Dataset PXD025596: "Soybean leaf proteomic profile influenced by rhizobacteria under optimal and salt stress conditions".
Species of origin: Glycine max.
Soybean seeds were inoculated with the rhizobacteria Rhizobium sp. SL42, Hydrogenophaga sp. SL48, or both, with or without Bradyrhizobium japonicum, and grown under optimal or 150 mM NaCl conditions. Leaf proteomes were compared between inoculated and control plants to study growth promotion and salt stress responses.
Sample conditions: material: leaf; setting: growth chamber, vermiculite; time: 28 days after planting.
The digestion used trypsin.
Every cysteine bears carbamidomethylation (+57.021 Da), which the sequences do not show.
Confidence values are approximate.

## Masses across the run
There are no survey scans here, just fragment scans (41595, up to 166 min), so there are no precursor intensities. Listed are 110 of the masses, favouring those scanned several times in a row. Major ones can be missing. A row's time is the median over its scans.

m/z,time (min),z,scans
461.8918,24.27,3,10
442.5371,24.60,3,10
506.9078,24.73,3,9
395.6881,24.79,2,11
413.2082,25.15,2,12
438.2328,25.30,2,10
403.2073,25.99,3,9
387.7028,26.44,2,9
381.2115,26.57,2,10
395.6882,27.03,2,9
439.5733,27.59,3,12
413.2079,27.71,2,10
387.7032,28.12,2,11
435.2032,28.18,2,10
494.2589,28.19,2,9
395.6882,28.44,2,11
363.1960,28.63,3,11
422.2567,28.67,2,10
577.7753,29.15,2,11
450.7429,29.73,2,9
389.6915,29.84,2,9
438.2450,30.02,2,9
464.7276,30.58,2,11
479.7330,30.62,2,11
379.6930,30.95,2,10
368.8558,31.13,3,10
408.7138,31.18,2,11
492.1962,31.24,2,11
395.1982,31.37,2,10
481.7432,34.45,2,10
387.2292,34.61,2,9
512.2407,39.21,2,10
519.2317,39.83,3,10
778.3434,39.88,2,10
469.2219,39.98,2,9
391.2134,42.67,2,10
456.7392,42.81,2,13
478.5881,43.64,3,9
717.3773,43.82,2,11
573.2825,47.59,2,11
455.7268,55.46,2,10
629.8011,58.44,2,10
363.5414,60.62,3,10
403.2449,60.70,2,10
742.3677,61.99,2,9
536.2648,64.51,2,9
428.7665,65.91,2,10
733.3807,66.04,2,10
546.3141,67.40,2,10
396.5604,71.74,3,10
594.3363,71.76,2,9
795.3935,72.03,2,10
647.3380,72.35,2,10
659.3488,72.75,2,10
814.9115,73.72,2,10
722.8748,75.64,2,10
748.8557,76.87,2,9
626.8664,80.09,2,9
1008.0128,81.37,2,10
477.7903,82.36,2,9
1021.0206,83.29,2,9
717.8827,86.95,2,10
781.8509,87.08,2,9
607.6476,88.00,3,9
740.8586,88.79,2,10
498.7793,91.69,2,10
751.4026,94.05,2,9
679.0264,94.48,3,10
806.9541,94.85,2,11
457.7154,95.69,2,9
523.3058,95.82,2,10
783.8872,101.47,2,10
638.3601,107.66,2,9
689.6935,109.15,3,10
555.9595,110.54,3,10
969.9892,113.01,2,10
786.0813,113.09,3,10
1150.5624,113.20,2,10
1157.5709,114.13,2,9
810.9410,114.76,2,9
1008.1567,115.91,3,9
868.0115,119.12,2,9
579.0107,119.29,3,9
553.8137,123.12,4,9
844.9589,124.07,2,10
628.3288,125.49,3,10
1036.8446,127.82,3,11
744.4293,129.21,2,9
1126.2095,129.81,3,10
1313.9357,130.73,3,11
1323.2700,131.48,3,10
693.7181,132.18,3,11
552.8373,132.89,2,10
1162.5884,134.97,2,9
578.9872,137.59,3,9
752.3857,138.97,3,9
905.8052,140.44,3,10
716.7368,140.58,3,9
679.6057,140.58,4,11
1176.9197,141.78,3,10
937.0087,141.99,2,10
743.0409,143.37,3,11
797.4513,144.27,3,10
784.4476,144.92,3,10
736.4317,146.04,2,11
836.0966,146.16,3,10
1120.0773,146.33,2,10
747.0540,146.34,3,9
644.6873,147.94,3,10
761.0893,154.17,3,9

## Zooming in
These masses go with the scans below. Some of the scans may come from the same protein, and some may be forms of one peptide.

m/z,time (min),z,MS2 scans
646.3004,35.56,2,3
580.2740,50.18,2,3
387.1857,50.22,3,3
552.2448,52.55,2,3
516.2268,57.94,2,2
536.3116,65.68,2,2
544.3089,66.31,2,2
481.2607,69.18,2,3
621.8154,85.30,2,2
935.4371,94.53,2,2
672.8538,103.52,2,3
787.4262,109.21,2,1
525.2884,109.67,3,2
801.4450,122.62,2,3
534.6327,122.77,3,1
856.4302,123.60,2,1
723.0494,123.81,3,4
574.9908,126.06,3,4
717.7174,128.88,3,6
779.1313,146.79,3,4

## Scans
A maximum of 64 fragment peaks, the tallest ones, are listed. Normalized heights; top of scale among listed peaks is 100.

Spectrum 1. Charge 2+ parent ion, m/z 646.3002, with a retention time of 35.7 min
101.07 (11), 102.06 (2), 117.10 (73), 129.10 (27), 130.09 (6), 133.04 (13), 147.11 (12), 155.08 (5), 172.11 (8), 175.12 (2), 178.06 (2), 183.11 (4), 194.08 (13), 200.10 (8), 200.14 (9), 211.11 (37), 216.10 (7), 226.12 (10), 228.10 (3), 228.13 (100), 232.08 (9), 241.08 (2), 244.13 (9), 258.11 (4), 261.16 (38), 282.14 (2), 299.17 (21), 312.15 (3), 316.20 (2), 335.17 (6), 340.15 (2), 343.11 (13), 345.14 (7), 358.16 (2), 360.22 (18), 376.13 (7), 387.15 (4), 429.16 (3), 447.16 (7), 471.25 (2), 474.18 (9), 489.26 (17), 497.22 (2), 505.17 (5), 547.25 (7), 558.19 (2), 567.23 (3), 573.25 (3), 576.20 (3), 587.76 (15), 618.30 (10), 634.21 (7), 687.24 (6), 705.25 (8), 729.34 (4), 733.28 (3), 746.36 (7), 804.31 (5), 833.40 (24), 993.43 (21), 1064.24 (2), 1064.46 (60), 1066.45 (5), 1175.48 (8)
First choice: VQACSQEEVNK (very high, 99%)
Fragment annotation: Q immonium = 101.07, E immonium = 102.06, y1-H2O = 129.10, y1-NH3 = 130.09, C(cam) immonium = 133.04, y1 = 147.11, int. QA-CO = 172.11, int. QA = 200.10, a2 = 200.14, b2-NH3 = 211.11, int. SQ = 216.10, b2 = 228.13, int. AC = 232.08, y2-NH3 = 244.13, int. QE = 258.11, y2 = 261.16, b3-NH3 = 282.14, b3 = 299.17, int. EEV-H2O = 340.15, int. SQE = 345.14, int. EEV = 358.16, y3 = 360.22, int. CSQ = 376.13, int. QEE = 387.15, int. QACS = 447.16, y4-H2O = 471.25, int. SQEE = 474.18, y4 = 489.26, y8^2 = 497.22, int. CSQE = 505.17, y10-H2O^2 = 587.76, y5 = 618.30, y6-NH3 = 729.34, y6 = 746.36, y7 = 833.40, y8 = 993.43, y9 = 1064.46, y10-NH3 = 1175.48

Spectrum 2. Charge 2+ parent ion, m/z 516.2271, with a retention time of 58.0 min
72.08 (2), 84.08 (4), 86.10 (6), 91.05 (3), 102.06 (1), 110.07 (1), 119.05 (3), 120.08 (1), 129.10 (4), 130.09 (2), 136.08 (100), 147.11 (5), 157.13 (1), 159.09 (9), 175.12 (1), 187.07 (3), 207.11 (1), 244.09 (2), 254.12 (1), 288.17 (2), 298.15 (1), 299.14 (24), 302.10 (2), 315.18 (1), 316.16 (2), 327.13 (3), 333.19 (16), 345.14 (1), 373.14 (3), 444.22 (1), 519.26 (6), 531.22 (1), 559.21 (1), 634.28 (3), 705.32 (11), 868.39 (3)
First choice: YYADGEWK (very high, 99%)
Fragment annotation: K-NH3 immonium = 84.08, E immonium = 102.06, y1-H2O = 129.10, y1-NH3 = 130.09, Y immonium = 136.08, y1 = 147.11, W immonium = 159.09, int. AD = 187.07, int. ADG = 244.09, a2 = 299.14, int. DGE = 302.10, y2-H2O = 315.18, y2-NH3 = 316.16, b2 = 327.13, y2 = 333.19, int. ADGE = 373.14, y3-H2O = 444.22, y4 = 519.26, y5 = 634.28, y6 = 705.32, y7 = 868.39

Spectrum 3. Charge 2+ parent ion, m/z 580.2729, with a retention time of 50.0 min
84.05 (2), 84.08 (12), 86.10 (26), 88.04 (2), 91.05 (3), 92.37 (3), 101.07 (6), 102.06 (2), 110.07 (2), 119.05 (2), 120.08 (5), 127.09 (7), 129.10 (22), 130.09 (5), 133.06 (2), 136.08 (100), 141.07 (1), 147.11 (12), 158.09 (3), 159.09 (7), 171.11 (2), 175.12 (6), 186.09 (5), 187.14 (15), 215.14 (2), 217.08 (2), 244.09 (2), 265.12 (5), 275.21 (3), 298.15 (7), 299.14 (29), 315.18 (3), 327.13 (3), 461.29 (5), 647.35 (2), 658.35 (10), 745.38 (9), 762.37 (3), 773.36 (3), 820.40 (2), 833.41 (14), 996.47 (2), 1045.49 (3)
Relative to scan 2, this peptide measures about 128.09 Da heavier. Shared peaks include that scan's b2 and y1. Moved by the same mass: scan 2's y2 to 461.29 (y3 here), y4 to 647.35 (y5 here), y5 to 762.37 (y6 here), y6 to 833.41 (y7 here).
First choice: YYADGEWKK (very high, 99%)
Fragment annotation: E-H2O immonium = 84.05, K-NH3 immonium = 84.08, D immonium = 88.04, E immonium = 102.06, y1-H2O = 129.10, y1-NH3 = 130.09, Y immonium = 136.08, y1 = 147.11, W immonium = 159.09, int. ADG = 244.09, y2 = 275.21, a2 = 299.14, int. WK = 315.18, b2 = 327.13, y3 = 461.29, y5 = 647.35, y6 = 762.37, y7 = 833.41

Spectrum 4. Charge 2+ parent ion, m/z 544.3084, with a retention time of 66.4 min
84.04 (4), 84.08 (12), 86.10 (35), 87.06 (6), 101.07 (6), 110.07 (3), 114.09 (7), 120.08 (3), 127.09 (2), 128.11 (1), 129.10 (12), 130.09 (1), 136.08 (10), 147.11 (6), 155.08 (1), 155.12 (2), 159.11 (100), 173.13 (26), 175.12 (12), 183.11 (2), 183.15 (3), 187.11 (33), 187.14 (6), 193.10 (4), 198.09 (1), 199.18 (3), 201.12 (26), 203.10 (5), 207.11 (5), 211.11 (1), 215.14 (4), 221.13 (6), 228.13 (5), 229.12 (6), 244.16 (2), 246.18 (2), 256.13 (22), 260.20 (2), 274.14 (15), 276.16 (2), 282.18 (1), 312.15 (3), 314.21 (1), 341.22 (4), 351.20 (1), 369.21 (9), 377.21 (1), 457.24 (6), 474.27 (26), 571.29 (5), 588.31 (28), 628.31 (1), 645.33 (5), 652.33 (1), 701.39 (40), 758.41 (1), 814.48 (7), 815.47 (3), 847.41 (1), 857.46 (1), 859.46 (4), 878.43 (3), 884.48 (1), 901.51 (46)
First choice: SVSIINPTTR (very high, 99%)
Fragment annotation: L/I immonium = 86.10, N immonium = 87.06, a2 = 159.11, int. SI-CO = 173.13, y1 = 175.12, int. SI-H2O = 183.11, b2 = 187.11, int. SI = 201.12, int. TT = 203.10, int. IN = 228.13, b3-H2O = 256.13, b3 = 274.14, y2 = 276.16, int. SII = 314.21, int. IIN = 341.22, y6^2 = 351.20, b4-H2O = 369.21, y3 = 377.21, y4-NH3 = 457.24, y4 = 474.27, y5-NH3 = 571.29, y5 = 588.31, y6 = 701.39, y7 = 814.48, y8-NH3 = 884.48, y8 = 901.51

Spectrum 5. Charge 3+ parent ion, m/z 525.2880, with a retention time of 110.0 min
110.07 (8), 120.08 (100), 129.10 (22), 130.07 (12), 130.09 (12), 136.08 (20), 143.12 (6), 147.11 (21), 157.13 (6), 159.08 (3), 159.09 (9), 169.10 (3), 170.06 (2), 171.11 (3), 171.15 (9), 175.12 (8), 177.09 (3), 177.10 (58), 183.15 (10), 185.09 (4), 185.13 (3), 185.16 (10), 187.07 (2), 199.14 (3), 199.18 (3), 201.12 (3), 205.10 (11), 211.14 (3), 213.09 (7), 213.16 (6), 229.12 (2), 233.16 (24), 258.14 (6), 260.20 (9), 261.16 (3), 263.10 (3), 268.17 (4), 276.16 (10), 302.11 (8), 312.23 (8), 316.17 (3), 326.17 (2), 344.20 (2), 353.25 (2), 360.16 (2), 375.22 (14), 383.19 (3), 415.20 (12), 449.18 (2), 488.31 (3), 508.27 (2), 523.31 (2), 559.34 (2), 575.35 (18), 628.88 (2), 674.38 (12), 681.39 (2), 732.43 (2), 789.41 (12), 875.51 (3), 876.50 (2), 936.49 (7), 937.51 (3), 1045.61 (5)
First choice: VVLVMESAADALVEK (very high, 99%)
Fragment annotation: y1-H2O = 129.10, y1-NH3 = 130.09, y1 = 147.11, a2 = 171.15, b2 = 199.14, y2-H2O = 258.14, y2 = 276.16, b3 = 312.23, y3 = 375.22, y4 = 488.31, y5 = 559.34

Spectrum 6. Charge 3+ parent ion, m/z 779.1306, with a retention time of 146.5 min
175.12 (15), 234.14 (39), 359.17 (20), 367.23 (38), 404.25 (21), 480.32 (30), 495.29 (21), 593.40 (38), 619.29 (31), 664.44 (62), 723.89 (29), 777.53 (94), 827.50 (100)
First choice: IPLGVILAIPPFNYPVNLAVSK (high, 90%)
Fragment annotation: y2 = 234.14, int. PFN = 359.17, int. PLGV = 367.23, y4 = 404.25, b5 = 480.32, int. PVNLA = 495.29, b6 = 593.40, int. PPFNY = 619.29, b8 = 777.53, y8 = 827.50

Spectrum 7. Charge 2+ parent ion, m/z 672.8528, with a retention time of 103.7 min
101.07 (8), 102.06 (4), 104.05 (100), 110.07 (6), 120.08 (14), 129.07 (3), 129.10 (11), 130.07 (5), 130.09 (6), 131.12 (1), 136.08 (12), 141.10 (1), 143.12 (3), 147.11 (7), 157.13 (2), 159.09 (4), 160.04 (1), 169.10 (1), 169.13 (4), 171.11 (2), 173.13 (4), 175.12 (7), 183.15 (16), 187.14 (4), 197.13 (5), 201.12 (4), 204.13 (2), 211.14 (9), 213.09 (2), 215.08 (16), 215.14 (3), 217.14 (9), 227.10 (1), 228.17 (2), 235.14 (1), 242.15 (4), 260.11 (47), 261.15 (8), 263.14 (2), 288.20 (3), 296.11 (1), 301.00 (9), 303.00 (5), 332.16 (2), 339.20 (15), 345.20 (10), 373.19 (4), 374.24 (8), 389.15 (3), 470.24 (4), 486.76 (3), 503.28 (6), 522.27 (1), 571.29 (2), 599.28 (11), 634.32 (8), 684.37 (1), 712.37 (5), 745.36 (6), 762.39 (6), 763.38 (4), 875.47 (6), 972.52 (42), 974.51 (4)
First choice: AGMIPLQMELGGK (very high, 99%)
Fragment annotation: a2 = 101.07, E immonium = 102.06, M immonium = 104.05, b2 = 129.07, y1-H2O = 129.10, y1-NH3 = 130.09, int. LG-CO = 143.12, y1 = 147.11, int. LG = 171.11, int. IP-CO = 183.15, y2 = 204.13, int. IP = 211.14, int. LQ = 242.15, b3 = 260.11, y3 = 261.15, int. PLQ = 339.20, a4 = 345.20, b4 = 373.19, y4 = 374.24, int. QME = 389.15, b5 = 470.24, y9^2 = 486.76, y5 = 503.28, int. PLQME = 599.28, y6 = 634.32, int. PLQMEL = 712.37, y7-NH3 = 745.36, y7 = 762.39, y8 = 875.47, y9 = 972.52

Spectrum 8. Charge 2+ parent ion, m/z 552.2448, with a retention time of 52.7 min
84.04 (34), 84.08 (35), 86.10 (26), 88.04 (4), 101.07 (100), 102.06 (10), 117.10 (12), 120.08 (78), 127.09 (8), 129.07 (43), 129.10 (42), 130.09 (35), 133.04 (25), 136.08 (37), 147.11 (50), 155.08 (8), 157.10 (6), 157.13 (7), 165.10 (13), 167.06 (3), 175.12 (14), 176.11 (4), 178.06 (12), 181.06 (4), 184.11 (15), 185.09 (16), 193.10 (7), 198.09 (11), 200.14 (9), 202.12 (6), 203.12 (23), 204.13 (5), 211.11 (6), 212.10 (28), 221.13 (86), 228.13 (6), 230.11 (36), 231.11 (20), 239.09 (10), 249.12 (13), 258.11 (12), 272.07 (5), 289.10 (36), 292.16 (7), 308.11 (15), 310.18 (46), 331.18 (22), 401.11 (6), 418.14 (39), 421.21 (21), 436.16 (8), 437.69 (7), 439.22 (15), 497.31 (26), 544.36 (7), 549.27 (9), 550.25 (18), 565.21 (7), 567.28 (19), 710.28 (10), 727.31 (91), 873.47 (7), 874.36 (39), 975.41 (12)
First choice: GATFCQEYK (very high, 99%)
Fragment annotation: E-H2O immonium = 84.04, K-NH3 immonium = 84.08, a2 = 101.07, E immonium = 102.06, F immonium = 120.08, b2 = 129.07, y1-H2O = 129.10, y1-NH3 = 130.09, C(cam) immonium = 133.04, Y immonium = 136.08, y1 = 147.11, a3 = 202.12, b3-H2O = 212.10, int. TF-CO = 221.13, b3 = 230.11, int. TF-H2O = 231.11, int. TF = 249.12, int. QE = 258.11, int. CQ = 289.10, y2-H2O = 292.16, int. FC = 308.11, y2 = 310.18, int. CQE = 418.14, y3-H2O = 421.21, int. FCQ = 436.16, y6^2 = 437.69, y3 = 439.22, y4-H2O = 549.27, y4-NH3 = 550.25, int. FCQE = 565.21, y4 = 567.28, y5-NH3 = 710.28, y5 = 727.31

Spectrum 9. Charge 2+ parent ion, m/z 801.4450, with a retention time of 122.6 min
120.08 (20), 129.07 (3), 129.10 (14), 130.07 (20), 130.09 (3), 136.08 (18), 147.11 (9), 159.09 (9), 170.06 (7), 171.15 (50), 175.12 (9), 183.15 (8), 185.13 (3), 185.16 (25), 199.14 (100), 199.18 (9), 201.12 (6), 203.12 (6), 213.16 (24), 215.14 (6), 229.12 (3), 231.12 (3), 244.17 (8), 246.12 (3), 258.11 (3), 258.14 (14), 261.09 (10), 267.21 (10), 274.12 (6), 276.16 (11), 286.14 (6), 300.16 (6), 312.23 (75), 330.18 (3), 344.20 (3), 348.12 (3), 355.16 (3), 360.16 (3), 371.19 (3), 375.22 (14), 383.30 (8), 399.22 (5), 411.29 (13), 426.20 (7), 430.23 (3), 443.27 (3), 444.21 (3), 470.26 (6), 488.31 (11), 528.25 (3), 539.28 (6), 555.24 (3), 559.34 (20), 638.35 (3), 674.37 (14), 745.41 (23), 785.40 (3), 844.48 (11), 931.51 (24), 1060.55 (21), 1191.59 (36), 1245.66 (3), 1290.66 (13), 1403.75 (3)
First choice: VVLVMESVADALVEK (very high, 99%)
Fragment annotation: y1-H2O = 129.10, y1-NH3 = 130.09, y1 = 147.11, a2 = 171.15, int. AL = 185.13, int. VL-CO = 185.16, b2 = 199.14, int. VE-CO = 201.12, int. VM-CO = 203.12, int. VL = 213.16, int. VE = 229.12, int. VM = 231.12, int. ADA = 258.11, y2-H2O = 258.14, int. ME = 261.09, y2 = 276.16, int. VAD = 286.14, int. DAL = 300.16, b3 = 312.23, int. LVM = 344.20, int. MES = 348.12, int. VME = 360.16, int. ADAL = 371.19, y3 = 375.22, a4 = 383.30, int. DALV = 399.22, b4 = 411.29, int. VLVM = 443.27, y4 = 488.31, y5 = 559.34, y6 = 674.37, y7 = 745.41, y8 = 844.48, y9 = 931.51, y10 = 1060.55, y11 = 1191.59, y12 = 1290.66, y13 = 1403.75

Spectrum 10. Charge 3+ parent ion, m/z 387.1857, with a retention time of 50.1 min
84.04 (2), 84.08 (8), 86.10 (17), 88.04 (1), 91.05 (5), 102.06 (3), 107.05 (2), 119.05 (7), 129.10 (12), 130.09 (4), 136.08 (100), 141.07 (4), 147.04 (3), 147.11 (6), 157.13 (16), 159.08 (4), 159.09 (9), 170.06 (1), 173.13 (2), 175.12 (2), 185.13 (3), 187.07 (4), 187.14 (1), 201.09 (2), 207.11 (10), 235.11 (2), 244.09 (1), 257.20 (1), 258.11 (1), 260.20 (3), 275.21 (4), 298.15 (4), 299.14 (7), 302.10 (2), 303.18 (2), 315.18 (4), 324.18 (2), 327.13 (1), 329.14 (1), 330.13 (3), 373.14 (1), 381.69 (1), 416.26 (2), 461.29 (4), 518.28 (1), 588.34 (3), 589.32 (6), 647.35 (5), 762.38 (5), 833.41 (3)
The same neutral mass as scan 3, at another charge and at about the same time. Shared peaks include scan 3's b2, y1, y2, y3, y5, y6 and y7.
First choice: YYADGEWKK (very high, 99%)
Fragment annotation: E-H2O immonium = 84.04, K-NH3 immonium = 84.08, D immonium = 88.04, E immonium = 102.06, y1-H2O = 129.10, y1-NH3 = 130.09, Y immonium = 136.08, y1 = 147.11, int. AD-CO = 159.08, W immonium = 159.09, int. AD = 187.07, int. YA-CO = 207.11, int. YA = 235.11, int. ADG = 244.09, y2-H2O = 257.20, y2 = 275.21, a2 = 299.14, int. DGE = 302.10, int. WK = 315.18, y5^2 = 324.18, b2 = 327.13, y6^2 = 381.69, y3 = 461.29, y5 = 647.35, y6 = 762.38, y7 = 833.41

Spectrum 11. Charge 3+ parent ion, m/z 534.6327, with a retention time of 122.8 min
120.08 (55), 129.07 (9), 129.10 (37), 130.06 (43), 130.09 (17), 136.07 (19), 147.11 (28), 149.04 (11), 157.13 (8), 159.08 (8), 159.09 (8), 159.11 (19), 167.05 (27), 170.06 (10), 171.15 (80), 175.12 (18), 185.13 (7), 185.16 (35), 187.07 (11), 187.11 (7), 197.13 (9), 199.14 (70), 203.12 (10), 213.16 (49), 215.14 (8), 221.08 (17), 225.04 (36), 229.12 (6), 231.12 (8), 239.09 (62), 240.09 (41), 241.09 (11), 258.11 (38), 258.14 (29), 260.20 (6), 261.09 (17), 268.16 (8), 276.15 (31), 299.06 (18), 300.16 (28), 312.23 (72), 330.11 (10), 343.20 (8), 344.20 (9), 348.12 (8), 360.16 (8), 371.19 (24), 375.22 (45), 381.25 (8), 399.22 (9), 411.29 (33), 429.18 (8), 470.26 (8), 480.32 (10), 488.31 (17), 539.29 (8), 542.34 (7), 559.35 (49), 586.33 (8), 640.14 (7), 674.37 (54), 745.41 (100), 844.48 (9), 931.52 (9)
Same neutral mass as scan 9, in a different charge state and at about the same time. Recurring here: that scan's y2, y3, y4, y5, y6, y7, y8 and y9.
First choice: VVLVMESVADALVEK (very high, 99%)
Fragment annotation: y1-H2O = 129.10, y1-NH3 = 130.09, y1 = 147.11, int. AL-CO = 157.13, int. AD-CO = 159.08, int. SV-CO = 159.11, a2 = 171.15, int. AL = 185.13, int. VL-CO = 185.16, int. AD = 187.07, int. SV = 187.11, b2 = 199.14, int. VM-CO = 203.12, int. VL = 213.16, int. VE = 229.12, int. VM = 231.12, int. ADA = 258.11, y2-H2O = 258.14, int. ME = 261.09, y2 = 276.15, int. DAL = 300.16, b3 = 312.23, int. MES-H2O = 330.11, int. LVM = 344.20, int. MES = 348.12, int. VME = 360.16, int. ADAL = 371.19, y3 = 375.22, int. DALV = 399.22, b4 = 411.29, y4 = 488.31, b5 = 542.34, y5 = 559.35, y6 = 674.37, y7 = 745.41, y8 = 844.48, y9 = 931.52

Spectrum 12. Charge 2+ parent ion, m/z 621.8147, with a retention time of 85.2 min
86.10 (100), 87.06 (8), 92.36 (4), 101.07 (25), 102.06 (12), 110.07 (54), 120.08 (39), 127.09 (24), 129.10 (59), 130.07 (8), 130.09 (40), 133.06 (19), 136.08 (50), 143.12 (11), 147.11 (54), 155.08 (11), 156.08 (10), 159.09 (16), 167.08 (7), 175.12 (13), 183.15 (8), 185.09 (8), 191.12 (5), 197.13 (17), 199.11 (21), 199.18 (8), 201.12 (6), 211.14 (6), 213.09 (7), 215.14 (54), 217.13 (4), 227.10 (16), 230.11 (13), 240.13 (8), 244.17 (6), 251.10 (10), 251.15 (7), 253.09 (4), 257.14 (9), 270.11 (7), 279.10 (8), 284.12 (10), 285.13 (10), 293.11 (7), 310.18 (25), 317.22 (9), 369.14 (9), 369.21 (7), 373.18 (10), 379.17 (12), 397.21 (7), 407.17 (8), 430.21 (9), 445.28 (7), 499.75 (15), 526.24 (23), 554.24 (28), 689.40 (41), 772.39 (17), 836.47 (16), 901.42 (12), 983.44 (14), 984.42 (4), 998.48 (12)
First choice: GPDHFPFQGIK (moderate, 65%) / GPDHFPFQGLK (very low, 30%)
Fragment annotation, assuming the first: L/I immonium = 86.10, Q immonium = 101.07, H immonium = 110.07, F immonium = 120.08, a2 = 127.09, y1-H2O = 129.10, y1-NH3 = 130.09, y1 = 147.11, b2 = 155.08, int. PD-CO = 185.09, int. PD = 213.09, int. DH = 253.09, int. HF-CO = 257.14, b3 = 270.11, int. HF = 285.13, y3 = 317.22, a4 = 379.17, b4 = 407.17, int. PFQG = 430.21, y4 = 445.28, a5 = 526.24, b5 = 554.24, y6 = 689.40, y7 = 836.47, b9 = 983.44

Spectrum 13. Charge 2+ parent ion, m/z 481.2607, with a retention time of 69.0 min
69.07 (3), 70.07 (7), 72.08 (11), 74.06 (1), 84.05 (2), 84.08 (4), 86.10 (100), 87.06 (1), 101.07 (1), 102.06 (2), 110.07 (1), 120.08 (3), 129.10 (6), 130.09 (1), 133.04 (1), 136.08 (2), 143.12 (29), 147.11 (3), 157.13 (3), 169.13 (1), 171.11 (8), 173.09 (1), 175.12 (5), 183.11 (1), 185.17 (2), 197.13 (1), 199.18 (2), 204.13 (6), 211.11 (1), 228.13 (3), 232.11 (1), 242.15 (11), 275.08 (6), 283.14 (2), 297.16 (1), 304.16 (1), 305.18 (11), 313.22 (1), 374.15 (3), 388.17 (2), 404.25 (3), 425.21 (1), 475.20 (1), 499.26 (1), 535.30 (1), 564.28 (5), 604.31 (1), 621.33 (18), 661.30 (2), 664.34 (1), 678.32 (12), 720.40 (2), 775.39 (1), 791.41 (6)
First choice: GLINCVTGK (very high, 99%)
Fragment annotation: V immonium = 72.08, T immonium = 74.06, K-NH3 immonium = 84.08, L/I immonium = 86.10, N immonium = 87.06, y1-H2O = 129.10, y1-NH3 = 130.09, C(cam) immonium = 133.04, a2 = 143.12, y1 = 147.11, b2 = 171.11, y2 = 204.13, int. IN = 228.13, int. NC = 275.08, y3 = 305.18, int. NCV = 374.15, int. INC = 388.17, y4 = 404.25, int. NCVT = 475.20, y5 = 564.28, y6-NH3 = 661.30, y6 = 678.32, y7 = 791.41
Likely interfering peptide: AGIVPVSYR (2+), giving y1 = 175.12, b3 = 242.15, y3 = 425.21, y5 = 621.33, y6 = 720.40

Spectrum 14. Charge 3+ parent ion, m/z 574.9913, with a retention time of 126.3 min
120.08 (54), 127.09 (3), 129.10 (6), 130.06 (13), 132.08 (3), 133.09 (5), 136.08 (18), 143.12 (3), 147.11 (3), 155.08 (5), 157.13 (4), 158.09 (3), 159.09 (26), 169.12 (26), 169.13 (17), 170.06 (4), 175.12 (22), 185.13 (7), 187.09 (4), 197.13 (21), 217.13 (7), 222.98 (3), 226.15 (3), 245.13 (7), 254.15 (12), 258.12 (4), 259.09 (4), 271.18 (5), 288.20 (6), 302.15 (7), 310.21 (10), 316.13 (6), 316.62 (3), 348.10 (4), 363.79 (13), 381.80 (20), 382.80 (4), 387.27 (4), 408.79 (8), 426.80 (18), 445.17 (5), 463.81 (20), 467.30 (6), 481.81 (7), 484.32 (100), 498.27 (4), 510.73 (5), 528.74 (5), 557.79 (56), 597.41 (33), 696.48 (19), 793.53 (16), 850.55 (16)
First choice: IAWEEPFGPVLPVIR (very high, 99%)
Fragment annotation: F immonium = 120.08, int. GP-CO = 127.09, int. GP = 155.08, a2 = 157.13, y1-NH3 = 158.09, W immonium = 159.09, int. PV-CO = 169.13, y1 = 175.12, b2 = 185.13, int. PV = 197.13, int. PF-CO = 217.13, int. PF = 245.13, int. GPV = 254.15, int. AW = 258.12, int. EE = 259.09, y2-NH3 = 271.18, y2 = 288.20, int. PFG = 302.15, int. WE = 316.13, y3 = 387.27, int. WEE = 445.17, y4-NH3 = 467.30, y4 = 484.32, int. PFGPV = 498.27, y5 = 597.41, y6 = 696.48, y7 = 793.53, y8 = 850.55

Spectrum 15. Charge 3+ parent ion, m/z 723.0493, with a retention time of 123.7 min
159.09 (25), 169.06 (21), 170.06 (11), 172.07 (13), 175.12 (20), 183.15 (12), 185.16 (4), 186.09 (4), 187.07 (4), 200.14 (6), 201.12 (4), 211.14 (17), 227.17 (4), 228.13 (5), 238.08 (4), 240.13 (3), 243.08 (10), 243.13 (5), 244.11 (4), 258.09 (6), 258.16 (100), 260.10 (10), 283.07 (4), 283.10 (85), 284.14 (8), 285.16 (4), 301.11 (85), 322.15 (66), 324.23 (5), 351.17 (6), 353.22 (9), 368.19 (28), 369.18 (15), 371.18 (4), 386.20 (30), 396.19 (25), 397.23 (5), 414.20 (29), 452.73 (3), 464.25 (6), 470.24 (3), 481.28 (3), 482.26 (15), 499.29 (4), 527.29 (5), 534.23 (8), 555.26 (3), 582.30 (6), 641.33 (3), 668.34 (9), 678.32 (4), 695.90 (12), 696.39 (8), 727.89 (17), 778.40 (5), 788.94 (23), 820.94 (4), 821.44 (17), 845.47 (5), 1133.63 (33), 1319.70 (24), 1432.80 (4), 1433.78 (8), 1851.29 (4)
First choice: EGNLIWPLLLDNVRPDM(ox)R (high, 90%)
Fragment annotation: W immonium = 159.09, b2-H2O = 169.06, int. GN = 172.07, y1 = 175.12, int. PL-CO = 183.15, b2 = 187.07, int. NL-CO = 200.14, int. PL = 211.14, int. LI = 227.17, int. NL = 228.13, y2-CH4SO = 258.16, b3-H2O = 283.10, int. WP = 284.14, int. GNL = 285.16, b3 = 301.11, y2 = 322.15, int. PLL = 324.23, y6-H2O^2 = 386.20, b4-H2O = 396.19, b4 = 414.20, y4-CH4SO = 470.24, a5 = 499.29, b5 = 527.29, y4 = 534.23, y12-CH4SO^2 = 695.90, y12^2 = 727.89, y13-CH4SO^2 = 788.94, y13^2 = 820.94

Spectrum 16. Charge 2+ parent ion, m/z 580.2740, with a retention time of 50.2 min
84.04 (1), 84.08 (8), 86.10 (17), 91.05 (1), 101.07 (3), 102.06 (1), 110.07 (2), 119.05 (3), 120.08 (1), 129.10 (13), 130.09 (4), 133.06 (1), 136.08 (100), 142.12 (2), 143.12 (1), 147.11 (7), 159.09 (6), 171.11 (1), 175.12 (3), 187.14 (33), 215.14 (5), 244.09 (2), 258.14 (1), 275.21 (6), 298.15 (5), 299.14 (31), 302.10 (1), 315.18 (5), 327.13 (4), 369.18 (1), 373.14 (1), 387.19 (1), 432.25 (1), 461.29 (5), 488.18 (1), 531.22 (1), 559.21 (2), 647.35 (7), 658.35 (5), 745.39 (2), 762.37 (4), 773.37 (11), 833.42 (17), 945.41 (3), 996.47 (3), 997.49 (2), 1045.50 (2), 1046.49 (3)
The same neutral mass as scan 10, at another charge and at about the same time. The peaks in common include that scan's b2, y1, y2, y3, y5, y6 and y7.
First choice: YYADGEWKK (very high, 99%)
Fragment annotation: E-H2O immonium = 84.04, K-NH3 immonium = 84.08, E immonium = 102.06, y1-H2O = 129.10, y1-NH3 = 130.09, Y immonium = 136.08, y1 = 147.11, W immonium = 159.09, int. ADG = 244.09, y2 = 275.21, a2 = 299.14, int. DGE = 302.10, int. WK = 315.18, b2 = 327.13, int. ADGE = 373.14, y3 = 461.29, int. DGEW = 488.18, y5 = 647.35, y6 = 762.37, y7 = 833.42, y8 = 996.47

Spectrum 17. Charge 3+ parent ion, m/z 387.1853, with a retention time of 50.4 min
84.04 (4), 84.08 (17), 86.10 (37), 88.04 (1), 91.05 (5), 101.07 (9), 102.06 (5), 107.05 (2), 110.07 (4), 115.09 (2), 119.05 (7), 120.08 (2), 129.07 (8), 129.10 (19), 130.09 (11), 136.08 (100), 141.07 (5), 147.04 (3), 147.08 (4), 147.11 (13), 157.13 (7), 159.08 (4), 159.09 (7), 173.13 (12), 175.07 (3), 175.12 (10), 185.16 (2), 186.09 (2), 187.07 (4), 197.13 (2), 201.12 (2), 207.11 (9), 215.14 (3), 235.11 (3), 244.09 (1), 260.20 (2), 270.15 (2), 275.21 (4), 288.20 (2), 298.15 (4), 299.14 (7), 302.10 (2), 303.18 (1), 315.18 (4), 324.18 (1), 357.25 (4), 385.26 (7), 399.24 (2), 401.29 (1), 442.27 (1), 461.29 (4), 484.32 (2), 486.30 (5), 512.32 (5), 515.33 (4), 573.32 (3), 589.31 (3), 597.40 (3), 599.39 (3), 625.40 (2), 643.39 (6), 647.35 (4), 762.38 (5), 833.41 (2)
The same neutral mass as scan 16, at another charge and at about the same time. The peaks in common include scan 16's y1, y2, y3, y5, y6 and y7.
First choice: YYADGEWKK (very high, 99%)
Fragment annotation: E-H2O immonium = 84.04, K-NH3 immonium = 84.08, D immonium = 88.04, E immonium = 102.06, y1-H2O = 129.10, y1-NH3 = 130.09, Y immonium = 136.08, y1 = 147.11, W immonium = 159.09, int. ADG = 244.09, y2 = 275.21, a2 = 299.14, int. DGE = 302.10, y5^2 = 324.18, y3 = 461.29, y5 = 647.35, y6 = 762.38, y7 = 833.41
Likely interfering peptide: GAGANILR (2+), giving b2 = 129.07, y1 = 175.12, b3 = 186.09, y2 = 288.20, y3 = 401.29, y4 = 515.33, y6 = 643.39

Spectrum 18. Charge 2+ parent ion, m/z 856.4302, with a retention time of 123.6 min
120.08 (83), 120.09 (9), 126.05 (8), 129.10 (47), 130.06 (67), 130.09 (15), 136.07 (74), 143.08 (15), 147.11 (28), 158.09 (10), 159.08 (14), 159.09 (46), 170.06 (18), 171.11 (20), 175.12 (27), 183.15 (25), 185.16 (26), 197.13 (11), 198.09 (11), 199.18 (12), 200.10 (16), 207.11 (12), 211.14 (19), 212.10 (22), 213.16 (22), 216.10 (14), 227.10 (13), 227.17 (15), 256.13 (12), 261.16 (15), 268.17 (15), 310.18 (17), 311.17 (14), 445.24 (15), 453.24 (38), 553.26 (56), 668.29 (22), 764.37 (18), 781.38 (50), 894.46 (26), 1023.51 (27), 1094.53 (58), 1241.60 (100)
First choice: AAGTGLFAEILDGDAYK (very high, 99%)
Fragment annotation: F immonium = 120.08, y1-H2O = 129.10, y1-NH3 = 130.09, Y immonium = 136.07, b2 = 143.08, y1 = 147.11, int. GT = 159.08, int. GL = 171.11, int. GTG-H2O = 198.09, int. IL-CO = 199.18, b3 = 200.10, int. GTG = 216.10, int. IL = 227.17, y2 = 310.18, b6-H2O = 453.24, y5 = 553.26, y6 = 668.29, y7 = 781.38, y8 = 894.46, y9 = 1023.51, y10 = 1094.53, y11 = 1241.60

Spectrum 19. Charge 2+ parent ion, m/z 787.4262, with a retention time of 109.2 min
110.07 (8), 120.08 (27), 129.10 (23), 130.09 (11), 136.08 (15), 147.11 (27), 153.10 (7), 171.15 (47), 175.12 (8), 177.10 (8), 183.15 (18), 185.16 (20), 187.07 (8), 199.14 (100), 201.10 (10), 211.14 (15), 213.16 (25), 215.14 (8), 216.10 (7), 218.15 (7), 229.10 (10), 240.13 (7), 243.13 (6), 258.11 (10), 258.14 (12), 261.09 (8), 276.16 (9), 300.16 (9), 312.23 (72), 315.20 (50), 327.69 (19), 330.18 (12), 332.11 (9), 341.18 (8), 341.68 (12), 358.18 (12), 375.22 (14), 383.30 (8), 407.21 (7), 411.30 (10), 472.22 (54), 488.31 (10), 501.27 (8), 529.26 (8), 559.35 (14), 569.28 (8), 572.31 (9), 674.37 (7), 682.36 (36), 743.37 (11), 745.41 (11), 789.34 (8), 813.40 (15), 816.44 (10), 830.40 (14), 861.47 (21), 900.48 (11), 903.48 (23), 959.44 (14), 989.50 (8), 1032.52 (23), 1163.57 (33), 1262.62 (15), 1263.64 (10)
Same neutral mass as scan 5, at another charge. The peaks in common include that scan's b2, b3, y1, y2, y3, y4 and y5.
First choice: VVLVMESAADALVEK (very high, 99%)
Fragment annotation: y1-H2O = 129.10, y1-NH3 = 130.09, y1 = 147.11, a2 = 171.15, int. VL-CO = 185.16, int. AD = 187.07, b2 = 199.14, int. VL = 213.16, int. AAD = 258.11, y2-H2O = 258.14, int. ME = 261.09, y2 = 276.16, int. DAL = 300.16, b3 = 312.23, y3 = 375.22, a4 = 383.30, b4 = 411.30, y4 = 488.31, y5 = 559.35, y6 = 674.37, y7 = 745.41, y8 = 816.44, b9 = 900.48, y9 = 903.48, y10 = 1032.52, y11 = 1163.57, y12 = 1262.62

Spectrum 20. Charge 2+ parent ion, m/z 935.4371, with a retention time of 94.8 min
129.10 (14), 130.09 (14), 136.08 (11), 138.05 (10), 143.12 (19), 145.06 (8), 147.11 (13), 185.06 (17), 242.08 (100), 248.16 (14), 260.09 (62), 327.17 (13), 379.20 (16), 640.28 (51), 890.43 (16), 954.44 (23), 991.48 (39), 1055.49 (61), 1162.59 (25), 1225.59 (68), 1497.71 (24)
First choice: DSGIGSQGITNSINM(ox)MTK (high, 90%) / DSGIGSQGITNSINMM(ox)TK (very low, 5%)
Fragment annotation, assuming the first: y1-H2O = 129.10, y1-NH3 = 130.09, int. SG = 145.06, y1 = 147.11, b2-H2O = 185.06, b3-H2O = 242.08, y2 = 248.16, b3 = 260.09, y3 = 379.20, y5 = 640.28, y8 = 954.44, y9 = 1055.49, y11 = 1225.59, y14 = 1497.71

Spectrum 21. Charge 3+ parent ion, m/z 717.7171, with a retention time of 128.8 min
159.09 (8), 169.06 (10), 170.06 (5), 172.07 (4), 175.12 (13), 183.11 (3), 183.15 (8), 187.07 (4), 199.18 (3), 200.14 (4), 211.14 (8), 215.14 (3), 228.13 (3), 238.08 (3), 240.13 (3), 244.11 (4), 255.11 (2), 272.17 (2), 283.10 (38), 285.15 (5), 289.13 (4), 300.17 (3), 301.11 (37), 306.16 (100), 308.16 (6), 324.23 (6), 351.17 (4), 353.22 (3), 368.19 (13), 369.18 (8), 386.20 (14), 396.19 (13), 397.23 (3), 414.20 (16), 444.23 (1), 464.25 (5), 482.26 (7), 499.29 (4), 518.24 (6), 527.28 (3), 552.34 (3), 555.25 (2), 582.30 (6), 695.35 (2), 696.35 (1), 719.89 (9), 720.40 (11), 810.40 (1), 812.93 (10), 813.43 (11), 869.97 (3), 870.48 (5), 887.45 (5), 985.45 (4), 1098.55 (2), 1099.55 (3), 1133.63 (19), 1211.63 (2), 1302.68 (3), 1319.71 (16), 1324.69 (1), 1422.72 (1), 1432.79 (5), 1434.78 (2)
Against scan 15, this peptide measures about 16.00 Da lighter. The peaks in common include that scan's b2, b3, b4, b5 and y1. Shifted by that mass, divided by the ion's charge: scan 15's y2 to 306.16, y4 to 518.24, y12^2 to 719.89, y13^2 to 812.93.
First choice: EGNLIWPLLLDNVRPDMR (very high, 99%)
Fragment annotation: W immonium = 159.09, b2-H2O = 169.06, int. GN = 172.07, y1 = 175.12, int. PL-CO = 183.15, b2 = 187.07, int. NL-CO = 200.14, int. PL = 211.14, int. NL = 228.13, int. IW-CO = 272.17, b3-H2O = 283.10, int. GNL = 285.15, y2-NH3 = 289.13, int. IW = 300.17, b3 = 301.11, y2 = 306.16, int. PLL = 324.23, a4 = 386.20, b4-H2O = 396.19, b4 = 414.20, y7^2 = 444.23, a5 = 499.29, y4 = 518.24, b5 = 527.28, b6-H2O = 695.35, y12^2 = 719.89, y12^2 isotope = 720.40, b7 = 810.40, y13^2 = 812.93, y13^2 isotope = 813.43, y7 = 887.45, y8-NH3 = 985.45, y10-NH3 = 1211.63, y11-NH3 = 1324.69

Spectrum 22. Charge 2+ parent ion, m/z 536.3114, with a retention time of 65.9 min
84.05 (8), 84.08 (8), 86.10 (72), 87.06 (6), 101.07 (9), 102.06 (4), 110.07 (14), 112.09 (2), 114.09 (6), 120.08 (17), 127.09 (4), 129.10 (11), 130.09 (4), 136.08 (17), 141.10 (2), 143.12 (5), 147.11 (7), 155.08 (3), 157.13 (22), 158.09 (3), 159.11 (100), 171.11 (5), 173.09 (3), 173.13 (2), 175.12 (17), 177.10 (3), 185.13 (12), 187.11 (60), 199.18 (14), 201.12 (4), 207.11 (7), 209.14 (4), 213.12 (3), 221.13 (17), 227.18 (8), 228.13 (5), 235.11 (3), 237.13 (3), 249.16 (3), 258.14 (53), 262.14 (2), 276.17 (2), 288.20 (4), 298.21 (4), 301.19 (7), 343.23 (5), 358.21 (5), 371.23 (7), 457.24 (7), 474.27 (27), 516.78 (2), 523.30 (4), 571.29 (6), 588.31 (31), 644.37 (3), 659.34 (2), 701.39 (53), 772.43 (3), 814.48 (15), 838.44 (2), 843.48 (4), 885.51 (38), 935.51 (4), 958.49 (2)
First choice: SVAIINPTTR (very high, 99%)
Fragment annotation: L/I immonium = 86.10, N immonium = 87.06, R-NH3 immonium = 112.09, int. VA-CO = 143.12, int. AI-CO = 157.13, y1-NH3 = 158.09, a2 = 159.11, int. VA = 171.11, y1 = 175.12, int. AI = 185.13, b2 = 187.11, int. II-CO = 199.18, int. II = 227.18, int. IN = 228.13, b3 = 258.14, y2 = 276.17, int. AII = 298.21, a4 = 343.23, b4 = 371.23, y4-NH3 = 457.24, y4 = 474.27, y5-NH3 = 571.29, y5 = 588.31, y6 = 701.39, y7 = 814.48, y8 = 885.51

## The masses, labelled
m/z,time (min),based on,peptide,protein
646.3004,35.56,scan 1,VQACSQEEVNK,ALDH11A1
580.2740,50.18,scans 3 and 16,YYADGEWKK,ALDH11A1
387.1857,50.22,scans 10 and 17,YYADGEWKK,ALDH11A1
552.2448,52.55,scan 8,GATFCQEYK,ALDH11A1
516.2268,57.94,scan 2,YYADGEWK,ALDH11A1
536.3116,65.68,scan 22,SVAIINPTTR,a variant or close relative of ALDH11A1
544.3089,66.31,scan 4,SVSIINPTTR,ALDH11A1
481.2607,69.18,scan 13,GLINCVTGK,ALDH11A1
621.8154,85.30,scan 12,GPDHFPFQGIK (I or L uncertain),ALDH11A1
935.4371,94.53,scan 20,DSGIGSQGITNSINM(ox)MTK (site uncertain),ALDH11A1
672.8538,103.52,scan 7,AGMIPLQMELGGK,ALDH11A1
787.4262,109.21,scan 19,VVLVMESAADALVEK,a variant or close relative of ALDH11A1
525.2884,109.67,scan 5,VVLVMESAADALVEK,a variant or close relative of ALDH11A1
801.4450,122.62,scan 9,VVLVMESVADALVEK,ALDH11A1
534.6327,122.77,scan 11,VVLVMESVADALVEK,ALDH11A1
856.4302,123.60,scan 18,AAGTGLFAEILDGDAYK,ALDH11A1
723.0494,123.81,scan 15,EGNLIWPLLLDNVRPDM(ox)R,ALDH11A1
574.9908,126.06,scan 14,IAWEEPFGPVLPVIR,ALDH11A1
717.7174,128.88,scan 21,EGNLIWPLLLDNVRPDMR,ALDH11A1
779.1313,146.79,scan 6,IPLGVILAIPPFNYPVNLAVSK,ALDH11A1

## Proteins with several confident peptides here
- Scans 1, 2, 3, 4, 5, 6, 7, 8, 9, 10, 11, 12, 13, 14, 15, 16, 17, 18, 19, 20, 21 and 22: 16 peptides of NADP-dependent glyceraldehyde-3-phosphate dehydrogenase (ALDH11A1, I1JGN1) or of its close relatives.